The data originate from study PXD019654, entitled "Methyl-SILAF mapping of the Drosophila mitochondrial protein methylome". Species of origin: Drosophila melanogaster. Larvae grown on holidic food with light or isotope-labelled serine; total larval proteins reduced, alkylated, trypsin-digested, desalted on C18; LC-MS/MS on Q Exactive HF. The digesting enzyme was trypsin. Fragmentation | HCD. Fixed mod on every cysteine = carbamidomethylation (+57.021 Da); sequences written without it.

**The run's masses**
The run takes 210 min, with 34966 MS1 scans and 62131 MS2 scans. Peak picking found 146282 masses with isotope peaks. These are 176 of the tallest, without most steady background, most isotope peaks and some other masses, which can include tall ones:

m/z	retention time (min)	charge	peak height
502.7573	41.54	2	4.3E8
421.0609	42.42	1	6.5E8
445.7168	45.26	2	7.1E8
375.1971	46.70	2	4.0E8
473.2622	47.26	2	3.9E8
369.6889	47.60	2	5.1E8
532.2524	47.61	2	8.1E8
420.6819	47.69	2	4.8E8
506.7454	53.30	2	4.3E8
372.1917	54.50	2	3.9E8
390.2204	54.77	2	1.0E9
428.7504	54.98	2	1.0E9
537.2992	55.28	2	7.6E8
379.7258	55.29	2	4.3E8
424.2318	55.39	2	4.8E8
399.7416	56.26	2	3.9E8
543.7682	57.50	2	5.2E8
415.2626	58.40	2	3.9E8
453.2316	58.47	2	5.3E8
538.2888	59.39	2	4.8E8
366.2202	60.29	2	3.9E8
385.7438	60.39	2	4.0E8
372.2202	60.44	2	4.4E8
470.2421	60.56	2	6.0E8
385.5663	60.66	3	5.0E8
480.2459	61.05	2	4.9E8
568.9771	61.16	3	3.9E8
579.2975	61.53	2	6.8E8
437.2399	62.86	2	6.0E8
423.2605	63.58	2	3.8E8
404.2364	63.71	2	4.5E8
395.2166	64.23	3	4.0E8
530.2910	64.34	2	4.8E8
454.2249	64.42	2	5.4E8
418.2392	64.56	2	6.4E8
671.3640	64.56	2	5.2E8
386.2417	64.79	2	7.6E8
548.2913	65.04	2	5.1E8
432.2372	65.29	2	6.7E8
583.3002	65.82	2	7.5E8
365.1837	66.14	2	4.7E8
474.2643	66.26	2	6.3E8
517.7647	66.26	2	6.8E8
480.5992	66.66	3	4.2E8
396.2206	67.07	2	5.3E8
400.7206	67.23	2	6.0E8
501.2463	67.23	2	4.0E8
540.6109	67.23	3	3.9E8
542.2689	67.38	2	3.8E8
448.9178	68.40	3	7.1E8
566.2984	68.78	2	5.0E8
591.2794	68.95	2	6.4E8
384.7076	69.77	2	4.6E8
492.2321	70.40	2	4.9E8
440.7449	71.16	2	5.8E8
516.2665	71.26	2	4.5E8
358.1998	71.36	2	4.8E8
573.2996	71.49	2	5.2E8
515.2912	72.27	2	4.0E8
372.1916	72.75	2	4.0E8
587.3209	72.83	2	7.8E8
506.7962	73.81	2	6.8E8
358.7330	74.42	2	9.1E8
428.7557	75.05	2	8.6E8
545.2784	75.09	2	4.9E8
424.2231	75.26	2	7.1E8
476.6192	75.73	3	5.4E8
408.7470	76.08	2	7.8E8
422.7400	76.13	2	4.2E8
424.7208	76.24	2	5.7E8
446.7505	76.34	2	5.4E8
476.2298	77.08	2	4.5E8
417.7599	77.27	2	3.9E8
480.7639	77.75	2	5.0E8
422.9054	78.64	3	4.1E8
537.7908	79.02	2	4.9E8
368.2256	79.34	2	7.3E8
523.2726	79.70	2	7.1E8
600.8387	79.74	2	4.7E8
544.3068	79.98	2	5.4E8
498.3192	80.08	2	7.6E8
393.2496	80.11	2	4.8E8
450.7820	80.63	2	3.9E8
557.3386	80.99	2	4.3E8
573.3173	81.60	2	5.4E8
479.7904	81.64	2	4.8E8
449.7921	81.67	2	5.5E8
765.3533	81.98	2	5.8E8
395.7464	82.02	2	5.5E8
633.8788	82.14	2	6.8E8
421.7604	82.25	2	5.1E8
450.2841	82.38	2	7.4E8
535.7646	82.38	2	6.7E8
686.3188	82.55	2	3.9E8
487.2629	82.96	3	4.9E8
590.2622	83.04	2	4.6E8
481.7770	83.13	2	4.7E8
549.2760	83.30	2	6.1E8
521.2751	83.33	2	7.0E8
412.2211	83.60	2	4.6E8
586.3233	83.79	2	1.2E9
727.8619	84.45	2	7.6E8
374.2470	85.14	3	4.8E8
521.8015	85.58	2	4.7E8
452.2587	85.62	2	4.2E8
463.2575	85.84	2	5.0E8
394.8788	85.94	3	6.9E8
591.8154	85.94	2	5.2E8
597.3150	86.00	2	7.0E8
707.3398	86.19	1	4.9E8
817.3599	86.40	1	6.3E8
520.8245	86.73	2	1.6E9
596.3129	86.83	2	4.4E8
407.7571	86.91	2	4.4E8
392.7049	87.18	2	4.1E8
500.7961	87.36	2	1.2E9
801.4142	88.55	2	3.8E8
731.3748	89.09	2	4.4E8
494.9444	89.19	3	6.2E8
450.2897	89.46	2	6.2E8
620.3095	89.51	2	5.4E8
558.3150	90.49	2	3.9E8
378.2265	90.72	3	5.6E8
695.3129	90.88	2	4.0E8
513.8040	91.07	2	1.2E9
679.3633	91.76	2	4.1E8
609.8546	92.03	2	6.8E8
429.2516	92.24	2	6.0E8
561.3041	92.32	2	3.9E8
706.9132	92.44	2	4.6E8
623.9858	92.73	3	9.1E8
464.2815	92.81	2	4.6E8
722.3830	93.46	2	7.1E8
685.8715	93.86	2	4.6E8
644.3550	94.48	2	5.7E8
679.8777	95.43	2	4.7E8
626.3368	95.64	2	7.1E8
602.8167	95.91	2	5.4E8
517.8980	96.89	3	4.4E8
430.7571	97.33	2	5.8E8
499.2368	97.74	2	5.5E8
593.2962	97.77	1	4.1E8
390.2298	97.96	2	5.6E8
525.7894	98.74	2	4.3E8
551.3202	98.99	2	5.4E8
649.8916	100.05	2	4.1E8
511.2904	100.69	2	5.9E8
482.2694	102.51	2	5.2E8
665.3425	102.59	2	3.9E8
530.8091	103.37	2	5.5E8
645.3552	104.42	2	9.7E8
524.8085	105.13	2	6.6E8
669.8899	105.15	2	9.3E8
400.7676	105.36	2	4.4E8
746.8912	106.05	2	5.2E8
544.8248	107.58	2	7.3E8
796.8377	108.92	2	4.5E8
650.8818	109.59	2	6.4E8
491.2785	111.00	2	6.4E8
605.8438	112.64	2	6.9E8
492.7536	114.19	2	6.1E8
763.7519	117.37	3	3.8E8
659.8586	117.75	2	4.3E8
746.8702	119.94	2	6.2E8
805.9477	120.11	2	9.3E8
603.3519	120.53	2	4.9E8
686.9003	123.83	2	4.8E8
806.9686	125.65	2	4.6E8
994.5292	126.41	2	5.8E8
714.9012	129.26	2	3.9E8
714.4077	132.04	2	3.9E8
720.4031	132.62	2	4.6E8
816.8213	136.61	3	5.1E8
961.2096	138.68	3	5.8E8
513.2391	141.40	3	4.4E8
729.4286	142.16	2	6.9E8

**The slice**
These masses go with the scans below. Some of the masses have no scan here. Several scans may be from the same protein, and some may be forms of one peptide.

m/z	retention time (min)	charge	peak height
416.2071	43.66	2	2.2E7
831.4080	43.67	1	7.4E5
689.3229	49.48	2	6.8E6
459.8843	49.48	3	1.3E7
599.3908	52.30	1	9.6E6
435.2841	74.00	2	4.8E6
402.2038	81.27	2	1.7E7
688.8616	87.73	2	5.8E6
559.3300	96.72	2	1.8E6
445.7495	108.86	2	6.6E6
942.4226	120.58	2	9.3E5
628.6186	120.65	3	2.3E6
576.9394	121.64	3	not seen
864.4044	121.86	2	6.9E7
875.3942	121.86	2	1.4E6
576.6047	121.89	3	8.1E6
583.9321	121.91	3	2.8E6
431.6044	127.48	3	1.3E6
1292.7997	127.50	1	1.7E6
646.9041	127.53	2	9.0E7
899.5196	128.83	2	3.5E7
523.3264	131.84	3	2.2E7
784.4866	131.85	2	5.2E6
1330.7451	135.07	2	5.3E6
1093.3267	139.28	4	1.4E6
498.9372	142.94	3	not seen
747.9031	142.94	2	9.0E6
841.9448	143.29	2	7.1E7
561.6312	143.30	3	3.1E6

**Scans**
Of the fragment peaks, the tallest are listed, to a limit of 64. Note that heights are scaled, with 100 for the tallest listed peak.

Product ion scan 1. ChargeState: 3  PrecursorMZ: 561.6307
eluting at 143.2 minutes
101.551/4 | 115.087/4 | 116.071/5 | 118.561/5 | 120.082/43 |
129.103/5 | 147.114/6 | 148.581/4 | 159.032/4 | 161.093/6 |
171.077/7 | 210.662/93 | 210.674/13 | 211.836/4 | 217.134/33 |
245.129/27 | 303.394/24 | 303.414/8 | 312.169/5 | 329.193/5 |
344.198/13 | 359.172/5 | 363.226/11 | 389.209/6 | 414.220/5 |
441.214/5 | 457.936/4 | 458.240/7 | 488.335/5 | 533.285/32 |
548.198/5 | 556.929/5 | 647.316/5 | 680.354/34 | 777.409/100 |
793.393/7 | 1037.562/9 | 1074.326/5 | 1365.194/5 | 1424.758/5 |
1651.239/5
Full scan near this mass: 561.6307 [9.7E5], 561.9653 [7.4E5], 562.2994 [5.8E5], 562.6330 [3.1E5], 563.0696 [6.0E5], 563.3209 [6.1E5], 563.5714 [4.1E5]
Peak labels: 329.193 [y3]; 533.285 [y5]; 680.354 [y6]; 777.409 [y7]; 389.209 [y7^2]; 1037.562 [y9]; 793.393 [b7]; 312.169 [y3-17]; 171.077 [b2-18]; 161.093 [a2]; 217.134 [int(PF-28)]; 245.129 [int(PF)]; 344.198 [int(PFV)]; 359.172 [int(NPF)]; 458.240 [int(NPFV)]; 120.082 [Imm-F]
Leading candidate: STNPFVFLPFGFGPR - high, 90%

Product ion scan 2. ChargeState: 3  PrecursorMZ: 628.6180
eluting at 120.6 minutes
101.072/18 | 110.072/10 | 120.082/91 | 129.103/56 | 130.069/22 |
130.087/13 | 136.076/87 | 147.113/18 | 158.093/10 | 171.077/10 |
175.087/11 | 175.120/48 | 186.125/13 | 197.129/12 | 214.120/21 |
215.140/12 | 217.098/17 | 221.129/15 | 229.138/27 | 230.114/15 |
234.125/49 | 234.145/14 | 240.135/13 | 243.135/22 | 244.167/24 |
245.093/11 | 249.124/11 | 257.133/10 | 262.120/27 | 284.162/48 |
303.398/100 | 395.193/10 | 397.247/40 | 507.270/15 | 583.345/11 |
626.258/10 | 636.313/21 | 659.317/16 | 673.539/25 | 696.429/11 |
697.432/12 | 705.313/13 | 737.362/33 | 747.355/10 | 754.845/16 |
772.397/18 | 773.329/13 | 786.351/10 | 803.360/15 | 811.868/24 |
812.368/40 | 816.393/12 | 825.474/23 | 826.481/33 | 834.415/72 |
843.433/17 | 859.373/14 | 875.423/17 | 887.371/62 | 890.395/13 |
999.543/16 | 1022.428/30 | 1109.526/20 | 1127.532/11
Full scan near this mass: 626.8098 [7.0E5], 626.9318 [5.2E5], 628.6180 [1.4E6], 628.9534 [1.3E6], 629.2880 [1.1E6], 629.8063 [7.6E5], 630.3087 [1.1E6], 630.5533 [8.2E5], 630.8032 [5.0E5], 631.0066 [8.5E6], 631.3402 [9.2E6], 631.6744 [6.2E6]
Peak labels: 175.120 [y1]; 507.270 [y4]; 636.313 [y5]; 737.362 [y6]; 834.415 [y7]; 705.313 [y11^2]; 754.845 [y12^2]; 811.868 [y13^2]; 262.120 [b2]; 626.258 [b5]; 773.329 [b6]; 887.371 [b7]; 158.093 [y1-17]; 803.360 [y13-17^2]; 245.093 [b2-17]; 234.125 [a2]; 859.373 [a7]; 186.125 [int(NV-28)]; 214.120 [int(NV)]; 120.082 [Imm-F]; 136.076 [Imm-Y]; 812.368 [y13^2 iso1]
Leading candidate: NFNVEFNYPTENAFR with a sodium ion in place of a proton (+21.982 Da); the site is not settled - high, 90%

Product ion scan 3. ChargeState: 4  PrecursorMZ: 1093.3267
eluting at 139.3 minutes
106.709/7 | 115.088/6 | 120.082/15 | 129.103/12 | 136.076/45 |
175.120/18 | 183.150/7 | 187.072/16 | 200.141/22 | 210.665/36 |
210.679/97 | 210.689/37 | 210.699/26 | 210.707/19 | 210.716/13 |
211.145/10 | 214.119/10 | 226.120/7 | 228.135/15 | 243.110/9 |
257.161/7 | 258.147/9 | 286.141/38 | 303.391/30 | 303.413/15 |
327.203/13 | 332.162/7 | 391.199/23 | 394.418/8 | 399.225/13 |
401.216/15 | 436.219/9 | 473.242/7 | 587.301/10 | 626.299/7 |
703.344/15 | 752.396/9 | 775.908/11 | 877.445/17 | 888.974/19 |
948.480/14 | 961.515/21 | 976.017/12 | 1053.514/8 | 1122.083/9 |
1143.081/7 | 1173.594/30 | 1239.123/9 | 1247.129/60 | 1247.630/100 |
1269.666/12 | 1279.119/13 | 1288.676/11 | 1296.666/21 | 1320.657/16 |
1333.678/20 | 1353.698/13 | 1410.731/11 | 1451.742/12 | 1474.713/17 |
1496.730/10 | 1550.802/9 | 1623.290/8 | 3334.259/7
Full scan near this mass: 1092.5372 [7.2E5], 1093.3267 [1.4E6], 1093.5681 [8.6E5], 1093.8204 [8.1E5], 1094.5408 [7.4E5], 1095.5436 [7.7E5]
Peak labels: 175.120 [y1]; 401.216 [y3]; 877.445 [y7]; 948.480 [y8]; 1173.594 [y10]; 587.301 [y10^2]; 1320.657 [y11]; 1247.129 [y21^2]; 1296.666 [y22^2]; 187.072 [b2]; 286.141 [b3]; 399.225 [b4]; 961.515 [b9]; 888.974 [b17^2]; 1269.666 [b13-18]; 258.147 [a3]; 226.120 [int(PAG)]; 327.203 [int(VNI)]; 120.082 [Imm-F]; 136.076 [Imm-Y]; 1247.630 [y21^2 iso1]
Leading candidate: DAVLSGYRVPAGTYVNIVPLNALTRDEYFPQASEFLPER picked at isotope +2 - high, 85%

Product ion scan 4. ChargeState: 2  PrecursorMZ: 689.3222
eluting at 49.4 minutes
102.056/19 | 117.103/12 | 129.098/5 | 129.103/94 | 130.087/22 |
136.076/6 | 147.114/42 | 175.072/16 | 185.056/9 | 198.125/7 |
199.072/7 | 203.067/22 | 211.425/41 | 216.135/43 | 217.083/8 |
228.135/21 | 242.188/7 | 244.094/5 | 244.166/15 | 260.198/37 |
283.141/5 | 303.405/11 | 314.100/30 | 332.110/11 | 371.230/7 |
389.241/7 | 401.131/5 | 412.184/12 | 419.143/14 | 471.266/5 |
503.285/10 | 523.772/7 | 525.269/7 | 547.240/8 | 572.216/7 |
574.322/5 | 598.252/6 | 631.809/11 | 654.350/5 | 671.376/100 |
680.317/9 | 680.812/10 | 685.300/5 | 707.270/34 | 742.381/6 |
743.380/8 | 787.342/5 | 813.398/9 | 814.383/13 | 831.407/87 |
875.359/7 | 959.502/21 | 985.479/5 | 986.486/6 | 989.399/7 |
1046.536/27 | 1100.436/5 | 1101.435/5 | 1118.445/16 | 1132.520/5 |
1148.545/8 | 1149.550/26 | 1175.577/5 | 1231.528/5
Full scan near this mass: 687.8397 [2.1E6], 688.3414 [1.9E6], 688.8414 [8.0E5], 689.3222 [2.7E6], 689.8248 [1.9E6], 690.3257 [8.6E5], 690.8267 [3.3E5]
Peak labels: 147.114 [y1]; 260.198 [y2]; 389.241 [y3]; 503.285 [y4]; 574.322 [y5]; 671.376 [y6]; 831.407 [y7]; 959.502 [y8]; 1046.536 [y9]; 523.772 [y9^2]; 1175.577 [y10]; 631.809 [y11^2]; 203.067 [b2]; 332.110 [b3]; 419.143 [b4]; 547.240 [b5]; 707.270 [b6]; 875.359 [b8]; 989.399 [b9]; 1118.445 [b10]; 1231.528 [b11]; 129.103 [y1-18]; 130.087 [y1-17]; 242.188 [y2-18]; 371.230 [y3-18]; 654.350 [y6-17]; 813.398 [y7-18]; 814.383 [y7-17]; 185.056 [b2-18]; 314.100 [b3-18]; 401.131 [b4-18]; 1100.436 [b10-18]; 175.072 [a2]; 680.317 [prec-18^2]; 680.812 [prec-17^2]; 198.125 [int(SK-18)]; 199.072 [int(SE-18)]; 216.135 [int(SK)]; 217.083 [int(SE)]; 244.094 [int(NE)]; 283.141 [int(PAN)]; 412.184 [int(PANE)]; 525.269 [int(PANEL)]; 102.056 [Imm-E]; 1101.435 [b10-18 iso1]
Leading candidate: DSESKCPANELK - very high, 99%

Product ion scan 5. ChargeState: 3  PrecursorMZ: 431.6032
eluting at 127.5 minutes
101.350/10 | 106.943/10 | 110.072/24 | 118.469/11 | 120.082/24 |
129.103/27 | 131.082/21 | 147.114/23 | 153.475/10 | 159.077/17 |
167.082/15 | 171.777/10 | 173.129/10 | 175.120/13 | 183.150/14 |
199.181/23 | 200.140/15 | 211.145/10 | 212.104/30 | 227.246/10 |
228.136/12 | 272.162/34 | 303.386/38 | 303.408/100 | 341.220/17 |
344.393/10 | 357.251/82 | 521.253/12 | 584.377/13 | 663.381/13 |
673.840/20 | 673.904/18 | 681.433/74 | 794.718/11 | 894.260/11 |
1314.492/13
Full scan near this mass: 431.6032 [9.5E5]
Peak labels: 147.114 [y1]; 357.251 [y3]; 584.377 [y5]; 681.433 [y6]; 341.220 [y6^2]; 159.077 [b2]; 272.162 [b3]; 129.103 [y1-18]; 131.082 [a2]
Leading candidate: SALINLPNIPLK - very high, 99%

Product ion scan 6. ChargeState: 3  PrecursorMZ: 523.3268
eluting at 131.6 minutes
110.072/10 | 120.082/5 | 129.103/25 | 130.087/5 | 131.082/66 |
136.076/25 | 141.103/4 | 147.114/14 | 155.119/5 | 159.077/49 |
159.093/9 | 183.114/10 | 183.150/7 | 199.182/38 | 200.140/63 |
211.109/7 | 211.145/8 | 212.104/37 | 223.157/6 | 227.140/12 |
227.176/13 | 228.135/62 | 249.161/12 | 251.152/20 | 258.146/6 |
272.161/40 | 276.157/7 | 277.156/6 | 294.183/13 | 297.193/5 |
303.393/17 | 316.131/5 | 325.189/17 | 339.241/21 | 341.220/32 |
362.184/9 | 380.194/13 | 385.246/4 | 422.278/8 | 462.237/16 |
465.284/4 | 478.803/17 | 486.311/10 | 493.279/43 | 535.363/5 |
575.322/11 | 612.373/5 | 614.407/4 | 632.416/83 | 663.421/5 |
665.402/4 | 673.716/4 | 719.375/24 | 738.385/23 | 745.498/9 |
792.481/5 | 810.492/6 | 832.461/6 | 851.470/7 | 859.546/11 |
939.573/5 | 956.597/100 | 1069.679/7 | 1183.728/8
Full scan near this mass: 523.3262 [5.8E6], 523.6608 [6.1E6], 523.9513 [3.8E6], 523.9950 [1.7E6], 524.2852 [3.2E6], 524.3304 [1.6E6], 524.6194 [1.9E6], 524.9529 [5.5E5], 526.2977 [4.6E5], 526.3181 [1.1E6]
Compared with scan 5, this peptide measures about 275.17 Da heavier. The peaks in common include scan 5's b2, b3 and y1. Moved by the same mass, divided by the ion's charge: scan 5's y3 to 632.416 (y5 here), y5 to 859.546 (y7 here), y6 to 956.597 (y8 here), y6^2 to 478.803 (y8^2 here).
Peak labels: 147.114 [y1]; 294.183 [y2]; 422.278 [y3]; 535.363 [y4]; 632.416 [y5]; 745.498 [y6]; 859.546 [y7]; 956.597 [y8]; 478.803 [y8^2]; 1069.679 [y9]; 1183.728 [y10]; 159.077 [b2]; 272.161 [b3]; 385.246 [b4]; 612.373 [b6]; 129.103 [y1-18]; 130.087 [y1-17]; 277.156 [y2-17]; 939.573 [y8-17]; 131.082 [a2]; 183.150 [int(LP-28)]; 199.182 [int(LI-28)]; 200.140 [int(IN-28)]; 211.145 [int(LP)]; 212.104 [int(PN)]; 227.176 [int(LI)]; 228.135 [int(IN)]; 325.189 [int(NLP)]; 339.241 [int(PLK)]; 341.220 [int(LIN)]; 486.311 [int(PLKF)]; 663.421 [int(PNIPLK)]; 120.082 [Imm-F]
Leading candidate: SALINLPNIPLKFK - very high, 99%

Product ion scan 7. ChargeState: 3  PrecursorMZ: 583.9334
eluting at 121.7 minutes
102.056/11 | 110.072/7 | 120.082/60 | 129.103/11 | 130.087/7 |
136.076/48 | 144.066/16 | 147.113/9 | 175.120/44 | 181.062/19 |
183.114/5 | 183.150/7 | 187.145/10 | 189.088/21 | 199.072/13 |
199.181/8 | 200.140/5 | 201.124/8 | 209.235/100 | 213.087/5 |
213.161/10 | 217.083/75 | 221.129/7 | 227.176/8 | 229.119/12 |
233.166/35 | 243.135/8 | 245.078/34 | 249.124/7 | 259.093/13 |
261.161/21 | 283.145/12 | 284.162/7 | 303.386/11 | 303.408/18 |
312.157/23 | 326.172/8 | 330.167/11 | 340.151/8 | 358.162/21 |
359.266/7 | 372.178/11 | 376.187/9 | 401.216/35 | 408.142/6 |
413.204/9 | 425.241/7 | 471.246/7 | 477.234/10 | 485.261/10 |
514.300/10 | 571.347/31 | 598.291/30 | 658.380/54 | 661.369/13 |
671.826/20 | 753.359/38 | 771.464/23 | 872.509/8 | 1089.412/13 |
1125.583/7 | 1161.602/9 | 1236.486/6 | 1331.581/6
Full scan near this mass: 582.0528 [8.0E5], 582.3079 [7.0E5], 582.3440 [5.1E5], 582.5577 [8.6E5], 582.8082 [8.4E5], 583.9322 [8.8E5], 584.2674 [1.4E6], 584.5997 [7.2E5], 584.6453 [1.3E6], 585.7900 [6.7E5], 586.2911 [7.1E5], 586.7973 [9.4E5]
Peak labels: 175.120 [y1]; 401.216 [y3]; 514.300 [y4]; 661.369 [y5]; 598.291 [y10^2]; 671.826 [y11^2]; 753.359 [y12^2]; 245.078 [b2]; 408.142 [b3]; 1089.412 [b9]; 1236.486 [b10]; 217.083 [a2]; 102.056 [Imm-E]; 120.082 [Imm-F]; 136.076 [Imm-Y]
Leading candidate: DEYFPQASEFLPER + a sodium ion in place of a proton (+21.982 Da) (site open) - high, 90%

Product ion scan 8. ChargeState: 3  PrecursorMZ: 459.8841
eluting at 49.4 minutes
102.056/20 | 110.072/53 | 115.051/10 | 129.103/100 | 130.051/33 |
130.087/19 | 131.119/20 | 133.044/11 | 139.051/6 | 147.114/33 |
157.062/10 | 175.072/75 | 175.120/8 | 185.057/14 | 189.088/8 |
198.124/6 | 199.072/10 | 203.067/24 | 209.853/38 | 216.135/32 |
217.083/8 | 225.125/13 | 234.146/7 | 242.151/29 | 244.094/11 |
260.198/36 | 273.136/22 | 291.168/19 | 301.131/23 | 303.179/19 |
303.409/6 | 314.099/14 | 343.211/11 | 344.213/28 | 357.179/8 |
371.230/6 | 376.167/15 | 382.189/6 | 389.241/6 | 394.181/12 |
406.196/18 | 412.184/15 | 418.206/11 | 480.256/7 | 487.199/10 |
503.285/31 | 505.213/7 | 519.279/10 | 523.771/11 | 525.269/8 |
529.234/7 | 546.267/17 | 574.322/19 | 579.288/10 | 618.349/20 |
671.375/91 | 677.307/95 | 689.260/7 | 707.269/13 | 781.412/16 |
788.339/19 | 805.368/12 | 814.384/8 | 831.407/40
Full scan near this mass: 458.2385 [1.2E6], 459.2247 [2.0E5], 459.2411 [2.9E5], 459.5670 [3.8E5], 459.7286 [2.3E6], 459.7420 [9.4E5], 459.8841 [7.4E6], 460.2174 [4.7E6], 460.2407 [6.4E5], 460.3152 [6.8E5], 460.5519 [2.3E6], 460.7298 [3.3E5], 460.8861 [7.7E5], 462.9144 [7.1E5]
The same neutral mass as scan 4, at another charge and at about the same time. The peaks in common include scan 4's y1, y2, y3, y4, y5, y6, y7 and y9^2.
Peak labels: 147.114 [y1]; 260.198 [y2]; 389.241 [y3]; 503.285 [y4]; 574.322 [y5]; 671.375 [y6]; 831.407 [y7]; 480.256 [y8^2]; 523.771 [y9^2]; 203.067 [b2]; 707.269 [b6]; 129.103 [y1-18]; 130.087 [y1-17]; 371.230 [y3-18]; 814.384 [y7-17]; 579.288 [y10-18^2]; 185.057 [b2-18]; 314.099 [b3-18]; 529.234 [b5-18]; 689.260 [b6-18]; 175.072 [a2]; 357.179 [int(NEL)]; 376.167 [int(SKC)]; 412.184 [int(PANE)]; 505.213 [int(ESKC)]; 525.269 [int(PANEL)]; 102.056 [Imm-E]; 133.044 [Imm-C(cam)]
Leading candidate: DSESKCPANELK - very high, 99%

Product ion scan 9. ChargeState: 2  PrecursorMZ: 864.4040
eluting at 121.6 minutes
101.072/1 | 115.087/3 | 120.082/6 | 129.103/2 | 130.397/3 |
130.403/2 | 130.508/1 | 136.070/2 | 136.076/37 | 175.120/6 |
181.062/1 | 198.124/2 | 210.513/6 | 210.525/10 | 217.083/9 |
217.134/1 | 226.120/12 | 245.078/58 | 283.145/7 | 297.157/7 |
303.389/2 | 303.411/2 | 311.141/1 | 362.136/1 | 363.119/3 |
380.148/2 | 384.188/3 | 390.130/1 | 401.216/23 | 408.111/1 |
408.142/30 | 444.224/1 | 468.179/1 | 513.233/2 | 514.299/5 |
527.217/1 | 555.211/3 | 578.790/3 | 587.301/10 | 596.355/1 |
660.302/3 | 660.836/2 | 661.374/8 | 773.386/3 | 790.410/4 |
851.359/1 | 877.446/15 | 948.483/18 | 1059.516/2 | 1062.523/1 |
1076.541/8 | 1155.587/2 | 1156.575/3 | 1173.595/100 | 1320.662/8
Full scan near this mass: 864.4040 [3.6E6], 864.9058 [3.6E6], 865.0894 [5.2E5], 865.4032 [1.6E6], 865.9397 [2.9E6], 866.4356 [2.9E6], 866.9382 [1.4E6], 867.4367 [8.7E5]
Relative to scan 7, the neutral mass is about 21.98 Da lighter. The peaks in common include that scan's b2, b3, y1, y3, y4 and y5. Moved by the same mass, divided by the ion's charge: that scan's y10^2 to 587.301, y11^2 to 660.836.
Peak labels: 175.120 [y1]; 401.216 [y3]; 514.299 [y4]; 661.374 [y5]; 790.410 [y6]; 877.446 [y7]; 948.483 [y8]; 1076.541 [y9]; 1173.595 [y10]; 587.301 [y10^2]; 1320.662 [y11]; 660.836 [y11^2]; 245.078 [b2]; 408.142 [b3]; 555.211 [b4]; 851.359 [b7]; 384.188 [y3-17]; 773.386 [y6-17]; 1059.516 [y9-17]; 1155.587 [y10-18]; 1156.575 [y10-17]; 578.790 [y10-17^2]; 390.130 [b3-18]; 217.083 [a2]; 380.148 [a3]; 527.217 [a4]; 198.124 [int(PQ-28)]; 226.120 [int(PQ)]; 283.145 [int(YF-28)]; 297.157 [int(PQA)]; 311.141 [int(YF)]; 444.224 [int(FPQA)]; 513.233 [int(PQASE)]; 660.302 [int(PQASEF)]; 101.072 [Imm-Q]; 120.082 [Imm-F]; 136.076 [Imm-Y]
Leading candidate: DEYFPQASEFLPER - very high, 99%

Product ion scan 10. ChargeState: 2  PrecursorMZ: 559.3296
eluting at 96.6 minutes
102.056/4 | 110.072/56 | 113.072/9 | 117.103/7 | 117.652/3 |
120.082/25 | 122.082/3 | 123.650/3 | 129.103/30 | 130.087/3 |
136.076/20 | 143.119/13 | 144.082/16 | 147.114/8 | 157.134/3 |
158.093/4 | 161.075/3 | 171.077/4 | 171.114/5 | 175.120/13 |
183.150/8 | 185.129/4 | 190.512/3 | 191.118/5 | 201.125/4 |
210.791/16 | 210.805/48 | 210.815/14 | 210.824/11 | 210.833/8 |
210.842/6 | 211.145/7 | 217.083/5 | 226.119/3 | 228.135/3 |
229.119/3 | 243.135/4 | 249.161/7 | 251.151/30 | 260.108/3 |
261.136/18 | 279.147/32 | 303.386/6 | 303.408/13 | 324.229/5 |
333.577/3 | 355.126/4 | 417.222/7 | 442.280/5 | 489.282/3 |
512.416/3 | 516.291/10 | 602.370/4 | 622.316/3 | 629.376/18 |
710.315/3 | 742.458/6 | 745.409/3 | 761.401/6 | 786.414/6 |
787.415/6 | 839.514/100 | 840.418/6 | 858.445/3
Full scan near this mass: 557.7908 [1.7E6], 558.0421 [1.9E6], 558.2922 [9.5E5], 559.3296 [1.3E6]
Peak labels: 175.120 [y1]; 417.222 [y4]; 516.291 [y5]; 629.376 [y6]; 742.458 [y7]; 839.514 [y8]; 279.147 [b2]; 489.282 [b4]; 602.370 [b5]; 158.093 [y1-17]; 261.136 [b2-18]; 251.151 [a2]; 183.150 [int(PL-28)]; 211.145 [int(PL)]; 324.229 [int(PLI)]; 110.072 [Imm-H]
Leading candidate: [Formyl]-LHPLIVGNAR - high, 85%

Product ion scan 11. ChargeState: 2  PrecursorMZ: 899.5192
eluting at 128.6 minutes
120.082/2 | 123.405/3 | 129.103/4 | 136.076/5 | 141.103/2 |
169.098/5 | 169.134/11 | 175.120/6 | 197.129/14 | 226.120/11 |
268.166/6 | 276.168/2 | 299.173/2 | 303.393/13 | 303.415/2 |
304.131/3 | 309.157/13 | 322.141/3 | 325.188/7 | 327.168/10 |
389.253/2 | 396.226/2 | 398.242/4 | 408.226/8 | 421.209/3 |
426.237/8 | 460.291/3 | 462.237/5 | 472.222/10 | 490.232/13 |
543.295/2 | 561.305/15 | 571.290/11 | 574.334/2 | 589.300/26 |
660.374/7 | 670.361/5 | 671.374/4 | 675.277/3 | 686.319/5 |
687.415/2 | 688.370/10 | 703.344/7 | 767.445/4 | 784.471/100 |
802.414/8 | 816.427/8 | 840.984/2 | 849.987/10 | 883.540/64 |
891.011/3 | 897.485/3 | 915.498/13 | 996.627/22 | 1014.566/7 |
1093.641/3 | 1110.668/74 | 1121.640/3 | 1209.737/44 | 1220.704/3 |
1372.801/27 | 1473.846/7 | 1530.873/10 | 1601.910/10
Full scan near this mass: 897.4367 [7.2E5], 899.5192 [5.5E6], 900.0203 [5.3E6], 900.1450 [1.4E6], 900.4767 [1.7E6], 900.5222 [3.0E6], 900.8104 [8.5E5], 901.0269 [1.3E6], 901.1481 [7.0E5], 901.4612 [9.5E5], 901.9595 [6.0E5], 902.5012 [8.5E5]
Peak labels: 175.120 [y1]; 276.168 [y2]; 389.253 [y3]; 460.291 [y4]; 574.334 [y5]; 687.415 [y6]; 784.471 [y7]; 883.540 [y8]; 996.627 [y9]; 1110.668 [y10]; 1209.737 [y11]; 1372.801 [y12]; 1473.846 [y13]; 1530.873 [y14]; 1601.910 [y15]; 849.987 [y16^2]; 197.129 [b2]; 268.166 [b3]; 325.188 [b4]; 426.237 [b5]; 589.300 [b6]; 688.370 [b7]; 802.414 [b8]; 915.498 [b9]; 1014.566 [b10]; 767.445 [y7-17]; 1093.641 [y10-17]; 840.984 [y16-18^2]; 408.226 [b5-18]; 571.290 [b6-18]; 670.361 [b7-18]; 897.485 [b9-18]; 169.134 [a2]; 398.242 [a5]; 561.305 [a6]; 660.374 [a7]; 891.011 [prec-17^2]; 141.103 [int(PA-28)]; 169.098 [int(PA)]; 226.120 [int(PAG)]; 299.173 [int(LNA)]; 304.131 [int(GTY-18)]; 322.141 [int(GTY)]; 327.168 [int(PAGT)]; 396.226 [int(PLNA)]; 421.209 [int(GTYV)]; 490.232 [int(PAGTY)]; 136.076 [Imm-Y]
Leading candidate: VPAGTYVNIVPLNALTR - very high, 99%

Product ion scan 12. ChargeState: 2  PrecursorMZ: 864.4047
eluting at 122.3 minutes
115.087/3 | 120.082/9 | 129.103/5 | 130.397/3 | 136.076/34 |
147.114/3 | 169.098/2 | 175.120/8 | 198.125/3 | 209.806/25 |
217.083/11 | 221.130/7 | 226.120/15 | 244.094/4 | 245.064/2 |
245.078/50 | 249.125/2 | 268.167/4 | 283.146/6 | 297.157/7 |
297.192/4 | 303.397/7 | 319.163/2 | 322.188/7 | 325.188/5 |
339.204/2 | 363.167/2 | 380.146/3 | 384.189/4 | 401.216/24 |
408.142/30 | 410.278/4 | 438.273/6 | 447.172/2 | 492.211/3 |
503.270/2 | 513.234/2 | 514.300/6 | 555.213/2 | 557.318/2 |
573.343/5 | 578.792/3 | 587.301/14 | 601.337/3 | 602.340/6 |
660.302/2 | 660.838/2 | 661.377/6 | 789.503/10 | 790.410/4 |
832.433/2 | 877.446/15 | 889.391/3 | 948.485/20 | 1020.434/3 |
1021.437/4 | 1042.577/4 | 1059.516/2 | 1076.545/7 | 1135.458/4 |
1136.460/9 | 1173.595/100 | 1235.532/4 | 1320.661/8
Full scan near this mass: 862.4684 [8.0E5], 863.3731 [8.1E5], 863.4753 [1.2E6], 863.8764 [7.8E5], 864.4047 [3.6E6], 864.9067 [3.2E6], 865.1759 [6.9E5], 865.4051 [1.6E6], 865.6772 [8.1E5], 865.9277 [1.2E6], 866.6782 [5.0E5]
Same precursor as scan 9. Recurring here: scan 9's y6, y7, y8, y9, y10, y10^2, y11 and y11^2.
Peak labels: 175.120 [y1]; 401.216 [y3]; 514.300 [y4]; 661.377 [y5]; 790.410 [y6]; 877.446 [y7]; 948.485 [y8]; 1076.545 [y9]; 1173.595 [y10]; 587.301 [y10^2]; 1320.661 [y11]; 660.838 [y11^2]; 245.078 [b2]; 408.142 [b3]; 555.213 [b4]; 384.189 [y3-17]; 1059.516 [y9-17]; 578.792 [y10-17^2]; 217.083 [a2]; 380.146 [a3]; 198.125 [int(PQ-28)]; 226.120 [int(PQ)]; 297.157 [int(PQA)]; 513.234 [int(PQASE)]; 660.302 [int(PQASEF)]; 120.082 [Imm-F]; 136.076 [Imm-Y]
Leading candidate: DEYFPQASEFLPER - very high, 99%

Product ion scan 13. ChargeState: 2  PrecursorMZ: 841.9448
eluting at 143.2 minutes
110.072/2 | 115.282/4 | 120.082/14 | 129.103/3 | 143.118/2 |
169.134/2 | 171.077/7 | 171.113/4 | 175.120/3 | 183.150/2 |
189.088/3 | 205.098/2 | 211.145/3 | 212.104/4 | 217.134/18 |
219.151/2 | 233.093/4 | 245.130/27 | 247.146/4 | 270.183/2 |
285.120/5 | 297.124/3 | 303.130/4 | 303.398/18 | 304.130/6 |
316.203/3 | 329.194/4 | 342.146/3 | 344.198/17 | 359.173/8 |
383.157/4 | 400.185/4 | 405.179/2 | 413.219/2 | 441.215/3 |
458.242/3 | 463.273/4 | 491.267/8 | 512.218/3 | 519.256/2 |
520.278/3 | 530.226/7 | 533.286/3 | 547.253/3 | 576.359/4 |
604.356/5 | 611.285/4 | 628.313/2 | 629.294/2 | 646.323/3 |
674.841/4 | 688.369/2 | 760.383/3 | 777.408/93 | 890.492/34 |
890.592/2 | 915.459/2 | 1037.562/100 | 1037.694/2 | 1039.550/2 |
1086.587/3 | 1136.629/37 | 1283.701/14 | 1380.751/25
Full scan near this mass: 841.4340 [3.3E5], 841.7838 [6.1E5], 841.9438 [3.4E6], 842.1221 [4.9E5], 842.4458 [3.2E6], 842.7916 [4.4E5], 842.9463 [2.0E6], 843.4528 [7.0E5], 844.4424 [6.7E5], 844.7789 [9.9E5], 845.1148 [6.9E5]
Same neutral mass as scan 1, at another charge and at about the same time. Recurring here: scan 1's y3, y5, y7 and y9.
Peak labels: 175.120 [y1]; 329.194 [y3]; 533.286 [y5]; 777.408 [y7]; 890.492 [y8]; 1037.562 [y9]; 1136.629 [y10]; 1283.701 [y11]; 1380.751 [y12]; 189.088 [b2]; 303.130 [b3]; 400.185 [b4]; 547.253 [b5]; 646.323 [b6]; 760.383 [y7-17]; 171.077 [b2-18]; 285.120 [b3-18]; 383.157 [b4-17]; 530.226 [b5-17]; 628.313 [b6-18]; 629.294 [b6-17]; 519.256 [a5]; 183.150 [int(LP-28)]; 205.098 [int(FG)]; 211.145 [int(LP)]; 212.104 [int(NP)]; 217.134 [int(PF-28)]; 219.151 [int(FV-28)]; 245.130 [int(PF)]; 247.146 [int(FV)]; 344.198 [int(PFV)]; 359.173 [int(NPF)]; 458.242 [int(NPFV)]; 491.267 [int(PFVF)]; 604.356 [int(PFVFL)]; 120.082 [Imm-F]
Leading candidate: STNPFVFLPFGFGPR - very high, 99%

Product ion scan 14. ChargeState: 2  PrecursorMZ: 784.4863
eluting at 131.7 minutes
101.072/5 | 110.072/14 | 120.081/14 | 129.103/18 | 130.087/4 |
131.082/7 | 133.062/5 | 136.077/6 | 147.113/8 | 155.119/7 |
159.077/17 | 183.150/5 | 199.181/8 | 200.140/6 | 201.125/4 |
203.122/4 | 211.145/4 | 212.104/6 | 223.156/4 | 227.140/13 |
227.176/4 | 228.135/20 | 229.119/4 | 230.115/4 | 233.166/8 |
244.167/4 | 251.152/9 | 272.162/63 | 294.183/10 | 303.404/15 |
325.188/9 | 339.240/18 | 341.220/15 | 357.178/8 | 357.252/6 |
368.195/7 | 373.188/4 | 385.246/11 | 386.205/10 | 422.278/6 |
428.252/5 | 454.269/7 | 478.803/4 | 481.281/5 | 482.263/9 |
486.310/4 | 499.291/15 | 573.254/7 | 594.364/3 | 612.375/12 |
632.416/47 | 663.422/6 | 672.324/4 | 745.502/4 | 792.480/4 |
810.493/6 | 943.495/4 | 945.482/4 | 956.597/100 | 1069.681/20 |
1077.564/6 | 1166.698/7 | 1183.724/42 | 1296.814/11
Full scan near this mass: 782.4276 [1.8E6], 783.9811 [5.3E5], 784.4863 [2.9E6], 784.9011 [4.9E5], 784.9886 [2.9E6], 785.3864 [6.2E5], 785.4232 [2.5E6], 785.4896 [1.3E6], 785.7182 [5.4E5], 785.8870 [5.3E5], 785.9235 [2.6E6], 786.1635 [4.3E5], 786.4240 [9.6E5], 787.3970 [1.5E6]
The same neutral mass as scan 6, at another charge and at about the same time. Shared peaks include that scan's y2, y3, y5, y6, y8, y8^2, y9 and y10.
Peak labels: 147.113 [y1]; 294.183 [y2]; 422.278 [y3]; 632.416 [y5]; 745.502 [y6]; 956.597 [y8]; 478.803 [y8^2]; 1069.681 [y9]; 1183.724 [y10]; 1296.814 [y11]; 159.077 [b2]; 272.162 [b3]; 385.246 [b4]; 499.291 [b5]; 612.375 [b6]; 129.103 [y1-18]; 130.087 [y1-17]; 1166.698 [y10-17]; 481.281 [b5-18]; 482.263 [b5-17]; 594.364 [b6-18]; 131.082 [a2]; 244.167 [a3]; 357.252 [a4]; 183.150 [int(LP-28)]; 199.181 [int(LI-28)]; 200.140 [int(IN-28)]; 211.145 [int(LP)]; 212.104 [int(PN)]; 227.176 [int(LI)]; 228.135 [int(IN)]; 325.188 [int(NLP)]; 339.240 [int(PLK)]; 341.220 [int(LIN)]; 486.310 [int(PLKF)]; 663.422 [int(PNIPLK)]; 120.081 [Imm-F]
Leading candidate: SALINLPNIPLKFK - very high, 99%

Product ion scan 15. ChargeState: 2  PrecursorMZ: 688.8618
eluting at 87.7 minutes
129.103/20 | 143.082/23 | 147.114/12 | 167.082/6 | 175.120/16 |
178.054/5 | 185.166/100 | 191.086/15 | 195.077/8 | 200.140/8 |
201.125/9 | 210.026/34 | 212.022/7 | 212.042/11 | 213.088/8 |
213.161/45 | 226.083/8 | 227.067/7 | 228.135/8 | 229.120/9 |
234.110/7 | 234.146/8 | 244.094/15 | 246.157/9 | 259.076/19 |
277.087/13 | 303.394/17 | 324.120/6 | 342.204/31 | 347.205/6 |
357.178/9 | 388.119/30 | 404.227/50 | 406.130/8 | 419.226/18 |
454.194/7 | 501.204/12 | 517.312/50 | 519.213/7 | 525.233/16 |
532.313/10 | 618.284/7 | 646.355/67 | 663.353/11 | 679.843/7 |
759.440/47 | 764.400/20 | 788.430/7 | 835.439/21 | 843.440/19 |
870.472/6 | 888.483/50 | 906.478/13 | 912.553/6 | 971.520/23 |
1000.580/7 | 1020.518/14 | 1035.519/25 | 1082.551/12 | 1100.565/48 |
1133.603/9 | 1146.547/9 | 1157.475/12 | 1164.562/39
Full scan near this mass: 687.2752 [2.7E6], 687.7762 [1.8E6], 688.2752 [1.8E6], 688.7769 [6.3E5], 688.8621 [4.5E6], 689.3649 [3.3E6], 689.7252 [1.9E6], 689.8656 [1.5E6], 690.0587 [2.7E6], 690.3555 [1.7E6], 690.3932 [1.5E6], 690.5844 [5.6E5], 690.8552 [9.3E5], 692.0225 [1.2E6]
Peak labels: 175.120 [y1]; 246.157 [y2]; 347.205 [y3]; 404.227 [y4]; 517.312 [y5]; 646.355 [y6]; 759.440 [y7]; 888.483 [y8]; 1035.519 [y9]; 1164.562 [y10]; 213.161 [b2]; 342.204 [b3]; 618.284 [b5]; 870.472 [y8-18]; 971.520 [y9-64]; 1100.565 [y10-64]; 1146.547 [y10-18]; 185.166 [a2]; 201.125 [int(VE-28)]; 229.120 [int(VE)]; 259.076 [int(EM[Oxidation]-18)]; 277.087 [int(EM[Oxidation])]; 388.119 [int(EM[Oxidation]E-18)]; 406.130 [int(EM[Oxidation]E)]; 519.213 [int(EM[Oxidation]EL)]
Leading candidate: IVEM[Oxidation]ELELGTAR - very high, 99%

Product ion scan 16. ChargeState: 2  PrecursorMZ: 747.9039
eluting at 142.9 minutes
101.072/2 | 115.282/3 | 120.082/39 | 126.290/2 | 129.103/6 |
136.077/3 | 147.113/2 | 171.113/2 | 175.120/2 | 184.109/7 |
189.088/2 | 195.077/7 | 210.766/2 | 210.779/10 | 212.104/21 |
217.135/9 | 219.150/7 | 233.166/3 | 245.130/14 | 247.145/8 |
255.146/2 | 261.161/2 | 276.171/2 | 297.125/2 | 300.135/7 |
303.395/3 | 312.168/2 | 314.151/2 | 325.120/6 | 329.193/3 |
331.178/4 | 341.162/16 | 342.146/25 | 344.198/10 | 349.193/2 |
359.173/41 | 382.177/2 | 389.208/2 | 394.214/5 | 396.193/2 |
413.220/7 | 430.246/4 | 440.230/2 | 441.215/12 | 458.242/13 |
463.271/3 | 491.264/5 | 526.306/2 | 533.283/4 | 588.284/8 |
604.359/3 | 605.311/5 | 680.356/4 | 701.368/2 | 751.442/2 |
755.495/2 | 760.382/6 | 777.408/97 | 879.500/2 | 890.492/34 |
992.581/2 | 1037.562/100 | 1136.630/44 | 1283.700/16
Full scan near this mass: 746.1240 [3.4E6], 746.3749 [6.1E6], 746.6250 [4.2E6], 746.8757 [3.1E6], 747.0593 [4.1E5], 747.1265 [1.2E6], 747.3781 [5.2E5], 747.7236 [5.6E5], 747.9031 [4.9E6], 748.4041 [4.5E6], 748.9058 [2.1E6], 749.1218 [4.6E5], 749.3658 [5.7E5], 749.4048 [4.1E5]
Relative to scan 1, this peptide measures about 188.08 Da lighter. Shared peaks include that scan's y3, y5, y6, y7, y7^2 and y9. Moved by the same mass: that scan's b7 to 605.311 (b5 here).
Peak labels: 175.120 [y1]; 329.193 [y3]; 533.283 [y5]; 680.356 [y6]; 777.408 [y7]; 389.208 [y7^2]; 890.492 [y8]; 1037.562 [y9]; 1136.630 [y10]; 1283.700 [y11]; 212.104 [b2]; 359.173 [b3]; 458.242 [b4]; 605.311 [b5]; 255.146 [y2-17]; 312.168 [y3-17]; 760.382 [y7-17]; 195.077 [b2-17]; 341.162 [b3-18]; 342.146 [b3-17]; 440.230 [b4-18]; 441.215 [b4-17]; 588.284 [b5-17]; 701.368 [b6-17]; 184.109 [a2]; 331.178 [a3]; 430.246 [a4]; 217.135 [int(PF-28)]; 219.150 [int(FV-28)]; 233.166 [int(FL-28)]; 245.130 [int(PF)]; 247.145 [int(FV)]; 261.161 [int(FL)]; 344.198 [int(PFV)]; 394.214 [int(FVF)]; 491.264 [int(PFVF)]; 120.082 [Imm-F]
Leading candidate: NPFVFLPFGFGPR - very high, 99%

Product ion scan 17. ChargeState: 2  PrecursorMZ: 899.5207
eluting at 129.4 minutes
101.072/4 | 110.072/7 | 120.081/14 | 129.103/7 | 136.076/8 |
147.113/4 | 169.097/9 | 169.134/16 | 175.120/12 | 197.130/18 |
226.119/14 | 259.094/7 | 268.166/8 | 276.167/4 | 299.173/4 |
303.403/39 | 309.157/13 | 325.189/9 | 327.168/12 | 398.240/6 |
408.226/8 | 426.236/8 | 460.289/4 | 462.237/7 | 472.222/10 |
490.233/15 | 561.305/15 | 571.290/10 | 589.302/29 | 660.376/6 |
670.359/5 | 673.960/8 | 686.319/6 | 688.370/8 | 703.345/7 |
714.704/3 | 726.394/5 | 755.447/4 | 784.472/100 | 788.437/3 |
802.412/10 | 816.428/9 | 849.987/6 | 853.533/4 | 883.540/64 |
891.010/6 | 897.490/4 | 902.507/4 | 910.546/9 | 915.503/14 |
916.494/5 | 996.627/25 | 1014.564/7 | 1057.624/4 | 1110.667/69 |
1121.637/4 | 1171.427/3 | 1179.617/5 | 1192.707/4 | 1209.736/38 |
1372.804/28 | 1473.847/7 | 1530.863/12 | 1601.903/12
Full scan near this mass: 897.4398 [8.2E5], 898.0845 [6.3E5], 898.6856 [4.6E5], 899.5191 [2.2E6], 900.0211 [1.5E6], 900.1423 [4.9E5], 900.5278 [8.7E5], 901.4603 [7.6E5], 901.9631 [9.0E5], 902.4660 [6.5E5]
The same precursor as scan 11. The peaks in common include that scan's y9, y10, y11, y12, y13, y14, y15 and y16^2.
Peak labels: 175.120 [y1]; 276.167 [y2]; 460.289 [y4]; 784.472 [y7]; 883.540 [y8]; 996.627 [y9]; 1110.667 [y10]; 1209.736 [y11]; 1372.804 [y12]; 1473.847 [y13]; 1530.863 [y14]; 1601.903 [y15]; 849.987 [y16^2]; 197.130 [b2]; 268.166 [b3]; 325.189 [b4]; 426.236 [b5]; 589.302 [b6]; 688.370 [b7]; 802.412 [b8]; 915.503 [b9]; 1014.564 [b10]; 1192.707 [y11-17]; 408.226 [b5-18]; 571.290 [b6-18]; 670.359 [b7-18]; 897.490 [b9-18]; 169.134 [a2]; 398.240 [a5]; 561.305 [a6]; 660.376 [a7]; 891.010 [prec-17^2]; 169.097 [int(PA)]; 226.119 [int(PAG)]; 299.173 [int(LNA)]; 327.168 [int(PAGT)]; 490.233 [int(PAGTY)]; 136.076 [Imm-Y]
Leading candidate: VPAGTYVNIVPLNALTR - very high, 99%

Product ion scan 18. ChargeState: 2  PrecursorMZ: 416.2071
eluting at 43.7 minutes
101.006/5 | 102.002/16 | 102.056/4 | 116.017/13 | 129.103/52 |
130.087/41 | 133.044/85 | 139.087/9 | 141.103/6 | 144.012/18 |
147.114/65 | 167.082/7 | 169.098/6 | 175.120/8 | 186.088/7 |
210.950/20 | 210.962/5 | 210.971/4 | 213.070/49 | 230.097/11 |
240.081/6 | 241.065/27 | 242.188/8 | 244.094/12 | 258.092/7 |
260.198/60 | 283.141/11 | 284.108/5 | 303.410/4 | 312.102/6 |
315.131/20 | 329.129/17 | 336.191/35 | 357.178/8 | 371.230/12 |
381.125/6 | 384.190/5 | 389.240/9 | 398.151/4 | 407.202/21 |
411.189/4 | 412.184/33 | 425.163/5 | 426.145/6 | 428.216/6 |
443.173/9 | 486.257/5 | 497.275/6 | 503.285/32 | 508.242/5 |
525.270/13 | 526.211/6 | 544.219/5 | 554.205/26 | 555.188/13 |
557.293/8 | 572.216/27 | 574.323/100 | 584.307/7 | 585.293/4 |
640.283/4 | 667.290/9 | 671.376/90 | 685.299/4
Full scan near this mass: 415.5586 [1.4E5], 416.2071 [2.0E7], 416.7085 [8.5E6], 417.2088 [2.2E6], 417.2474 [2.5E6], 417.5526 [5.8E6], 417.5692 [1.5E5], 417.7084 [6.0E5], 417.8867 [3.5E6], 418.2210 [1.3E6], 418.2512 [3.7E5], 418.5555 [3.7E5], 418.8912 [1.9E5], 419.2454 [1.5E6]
Against scan 4, the neutral mass is about 546.23 Da lighter. Shared peaks include that scan's y1, y2, y3, y4, y5 and y6. Moved by the same mass: scan 4's b8 to 329.129 (b3 here), b9 to 443.173 (b4 here), b10 to 572.216 (b5 here), b11 to 685.299 (b6 here).
Peak labels: 147.114 [y1]; 260.198 [y2]; 389.240 [y3]; 503.285 [y4]; 574.323 [y5]; 671.376 [y6]; 336.191 [y6^2]; 258.092 [b2]; 329.129 [b3]; 443.173 [b4]; 572.216 [b5]; 685.299 [b6]; 129.103 [y1-18]; 130.087 [y1-17]; 242.188 [y2-18]; 371.230 [y3-18]; 486.257 [y4-17]; 557.293 [y5-17]; 240.081 [b2-18]; 425.163 [b4-18]; 426.145 [b4-17]; 554.205 [b5-18]; 555.188 [b5-17]; 667.290 [b6-18]; 133.044 [a1]; 230.097 [a2]; 544.219 [a5]; 407.202 [prec-18^2]; 141.103 [int(PA-28)]; 169.098 [int(PA)]; 186.088 [int(AN)]; 244.094 [int(NE)]; 283.141 [int(PAN)]; 315.131 [int(ANE)]; 357.178 [int(NEL)]; 412.184 [int(PANE)]; 428.216 [int(ANEL)]; 525.270 [int(PANEL)]; 102.056 [Imm-E]
Leading candidate: CPANELK - very high, 99%

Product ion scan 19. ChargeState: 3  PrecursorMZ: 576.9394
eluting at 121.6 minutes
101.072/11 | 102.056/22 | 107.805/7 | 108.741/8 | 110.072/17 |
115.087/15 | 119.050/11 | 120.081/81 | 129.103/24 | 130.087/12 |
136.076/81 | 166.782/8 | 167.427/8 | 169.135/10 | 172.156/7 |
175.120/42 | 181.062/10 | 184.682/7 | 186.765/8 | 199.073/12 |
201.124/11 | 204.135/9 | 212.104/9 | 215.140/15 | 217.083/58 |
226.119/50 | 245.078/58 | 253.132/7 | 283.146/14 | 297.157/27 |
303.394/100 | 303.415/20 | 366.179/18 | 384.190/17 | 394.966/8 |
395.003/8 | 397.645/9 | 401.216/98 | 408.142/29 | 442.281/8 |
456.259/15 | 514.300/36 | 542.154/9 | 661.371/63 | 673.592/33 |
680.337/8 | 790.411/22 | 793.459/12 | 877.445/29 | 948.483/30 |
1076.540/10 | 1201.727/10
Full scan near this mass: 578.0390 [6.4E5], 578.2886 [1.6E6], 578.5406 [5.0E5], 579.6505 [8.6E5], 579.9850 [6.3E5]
Peak labels: 175.120 [y1]; 401.216 [y3]; 514.300 [y4]; 661.371 [y5]; 790.411 [y6]; 877.445 [y7]; 948.483 [y8]; 1076.540 [y9]; 245.078 [b2]; 408.142 [b3]; 384.190 [y3-17]; 217.083 [a2]; 226.119 [int(PQ)]; 297.157 [int(PQA)]; 101.072 [Imm-Q]; 102.056 [Imm-E]; 120.081 [Imm-F]; 136.076 [Imm-Y]
Leading candidate: DEYFPQASEFLPER picked at isotope +1 - very high, 99%

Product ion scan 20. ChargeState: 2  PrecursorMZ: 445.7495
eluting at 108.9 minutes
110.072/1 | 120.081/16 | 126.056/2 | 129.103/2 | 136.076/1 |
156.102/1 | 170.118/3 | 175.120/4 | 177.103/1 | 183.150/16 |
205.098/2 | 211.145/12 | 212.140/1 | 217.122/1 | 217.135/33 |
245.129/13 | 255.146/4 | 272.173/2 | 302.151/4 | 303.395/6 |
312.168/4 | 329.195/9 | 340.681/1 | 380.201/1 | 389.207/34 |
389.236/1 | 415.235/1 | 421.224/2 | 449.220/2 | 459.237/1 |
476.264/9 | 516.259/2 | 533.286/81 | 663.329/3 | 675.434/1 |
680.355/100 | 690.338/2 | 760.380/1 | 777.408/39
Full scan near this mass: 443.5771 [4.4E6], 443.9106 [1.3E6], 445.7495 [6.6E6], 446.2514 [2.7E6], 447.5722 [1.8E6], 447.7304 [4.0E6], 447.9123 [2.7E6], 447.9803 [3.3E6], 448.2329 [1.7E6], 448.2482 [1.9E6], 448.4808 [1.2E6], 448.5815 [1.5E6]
Relative to scan 16, the neutral mass is about 604.31 Da lighter. Recurring here: that scan's y1, y3, y5, y6, y7 and y7^2.
Peak labels: 175.120 [y1]; 272.173 [y2]; 329.195 [y3]; 476.264 [y4]; 533.286 [y5]; 680.355 [y6]; 340.681 [y6^2]; 777.408 [y7]; 389.207 [y7^2]; 211.145 [b2]; 415.235 [b4]; 255.146 [y2-17]; 312.168 [y3-17]; 459.237 [y4-17]; 516.259 [y5-17]; 663.329 [y6-17]; 760.380 [y7-17]; 183.150 [a2]; 177.103 [int(FG-28)]; 205.098 [int(FG)]; 217.135 [int(PF-28)]; 245.129 [int(PF)]; 302.151 [int(PFG)]; 449.220 [int(PFGF)]; 120.081 [Imm-F]
Leading candidate: LPFGFGPR - very high, 99%

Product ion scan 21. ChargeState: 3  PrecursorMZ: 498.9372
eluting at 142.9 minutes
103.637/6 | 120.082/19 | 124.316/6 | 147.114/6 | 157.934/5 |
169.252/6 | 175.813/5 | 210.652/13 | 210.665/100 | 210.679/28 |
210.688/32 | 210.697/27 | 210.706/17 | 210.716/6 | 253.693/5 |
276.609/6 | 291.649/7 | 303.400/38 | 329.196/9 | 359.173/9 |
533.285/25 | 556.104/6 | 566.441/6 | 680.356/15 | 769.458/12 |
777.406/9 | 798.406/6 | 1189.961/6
Same neutral mass as scan 16, at another charge and at about the same time. The peaks in common include scan 16's b3, y3, y5, y6 and y7.
Peak labels: 329.196 [y3]; 533.285 [y5]; 680.356 [y6]; 777.406 [y7]; 359.173 [b3]; 120.082 [Imm-F]
Leading candidate: NPFVFLPFGFGPR - high, 90%

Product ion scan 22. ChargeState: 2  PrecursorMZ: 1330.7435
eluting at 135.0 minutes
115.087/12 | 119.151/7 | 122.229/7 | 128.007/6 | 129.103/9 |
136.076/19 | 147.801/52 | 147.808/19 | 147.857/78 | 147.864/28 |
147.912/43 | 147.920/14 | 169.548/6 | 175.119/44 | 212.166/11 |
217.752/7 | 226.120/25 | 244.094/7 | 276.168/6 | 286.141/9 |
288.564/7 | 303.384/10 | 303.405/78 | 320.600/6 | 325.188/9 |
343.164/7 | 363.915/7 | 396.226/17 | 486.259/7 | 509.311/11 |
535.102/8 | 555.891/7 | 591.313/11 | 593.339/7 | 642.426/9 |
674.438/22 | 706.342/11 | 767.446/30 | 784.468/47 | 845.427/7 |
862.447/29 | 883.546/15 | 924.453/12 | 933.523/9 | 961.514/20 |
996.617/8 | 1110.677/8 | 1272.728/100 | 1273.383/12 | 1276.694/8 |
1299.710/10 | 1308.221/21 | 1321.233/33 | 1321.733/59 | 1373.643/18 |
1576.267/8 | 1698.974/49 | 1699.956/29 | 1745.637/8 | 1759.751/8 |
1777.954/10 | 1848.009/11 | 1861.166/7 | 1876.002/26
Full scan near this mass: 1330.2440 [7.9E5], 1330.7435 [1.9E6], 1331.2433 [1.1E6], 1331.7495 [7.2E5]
Peak labels: 175.119 [y1]; 276.168 [y2]; 784.468 [y7]; 883.546 [y8]; 996.617 [y9]; 1110.677 [y10]; 1698.974 [y16]; 1272.728 [y24^2]; 286.141 [b3]; 486.259 [b5]; 706.342 [b7]; 862.447 [b8]; 961.514 [b9]; 1876.002 [b18]; 767.446 [y7-17]; 845.427 [b8-17]; 933.523 [a9]; 1848.009 [a18]; 1321.233 [prec-18^2]; 1321.733 [prec-17^2]; 226.120 [int(PAG)]; 325.188 [int(PLN)]; 396.226 [int(PLNA)]; 509.311 [int(PLNAL)]; 136.076 [Imm-Y]
Leading candidate: DAVLSGYRVPAGTYVNIVPLNALTR picked at isotope +1 - very high, 99%

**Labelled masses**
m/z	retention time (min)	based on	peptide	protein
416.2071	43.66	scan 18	CPANELK	Cyp12a4
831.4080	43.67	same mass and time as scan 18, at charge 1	CPANELK	Cyp12a4
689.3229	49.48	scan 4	DSESKCPANELK	Cyp12a4
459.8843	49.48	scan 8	DSESKCPANELK	Cyp12a4
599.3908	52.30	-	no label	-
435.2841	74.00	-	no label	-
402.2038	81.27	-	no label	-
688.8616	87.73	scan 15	IVEM[Oxidation]ELELGTAR	Cyp12a4 (or a close relative)
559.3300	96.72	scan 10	[Formyl]-LHPLIVGNAR	Cyp12a4
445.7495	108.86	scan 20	LPFGFGPR	Cyp12a4 (or a close relative)
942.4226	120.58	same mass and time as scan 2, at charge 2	NFNVEFNYPTENAFR + a sodium ion in place of a proton (+21.982 Da) (site open)	Cyp12a4
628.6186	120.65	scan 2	NFNVEFNYPTENAFR plus a sodium ion in place of a proton (+21.982 Da), site not determined	Cyp12a4
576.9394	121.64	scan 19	DEYFPQASEFLPER picked at isotope +1	Cyp12a4
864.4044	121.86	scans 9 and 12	DEYFPQASEFLPER	Cyp12a4
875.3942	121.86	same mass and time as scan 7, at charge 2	DEYFPQASEFLPER with a sodium ion in place of a proton (+21.982 Da) (unlocalised)	Cyp12a4
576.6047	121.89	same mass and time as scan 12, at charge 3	DEYFPQASEFLPER	Cyp12a4
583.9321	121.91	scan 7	DEYFPQASEFLPER with a sodium ion in place of a proton (+21.982 Da); the site is not settled	Cyp12a4
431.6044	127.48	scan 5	SALINLPNIPLK	Cyp12a4 (or a close relative)
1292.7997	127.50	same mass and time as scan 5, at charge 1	SALINLPNIPLK	Cyp12a4 (or a close relative)
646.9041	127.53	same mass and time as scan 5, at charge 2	SALINLPNIPLK	Cyp12a4 (or a close relative)
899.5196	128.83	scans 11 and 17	VPAGTYVNIVPLNALTR	Cyp12a4
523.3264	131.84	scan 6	SALINLPNIPLKFK	Cyp12a4 (or a close relative)
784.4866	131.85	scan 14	SALINLPNIPLKFK	Cyp12a4 (or a close relative)
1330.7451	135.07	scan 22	DAVLSGYRVPAGTYVNIVPLNALTR picked at isotope +1	Cyp12a4
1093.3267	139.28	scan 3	DAVLSGYRVPAGTYVNIVPLNALTRDEYFPQASEFLPER picked at isotope +2	Cyp12a4
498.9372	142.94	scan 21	NPFVFLPFGFGPR	Cyp12a4 (or a close relative)
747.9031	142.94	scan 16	NPFVFLPFGFGPR	Cyp12a4 (or a close relative)
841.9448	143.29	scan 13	STNPFVFLPFGFGPR	Cyp12a4
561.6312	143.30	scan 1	STNPFVFLPFGFGPR	Cyp12a4

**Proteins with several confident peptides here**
- Scans 1, 2, 3, 4, 5, 6, 7, 8, 9, 10, 11, 12, 13, 14, 15, 16, 17, 18, 19, 20, 21 and 22: 14 peptides of Probable cytochrome P450 12a4, mitochondrial (Cyp12a4, Q9VE00). These scans cover residues 395-404, 409-447, 454-480, 487-498 and 502-530 of its 536 residues. 5 of the peptides could also come from a close relative.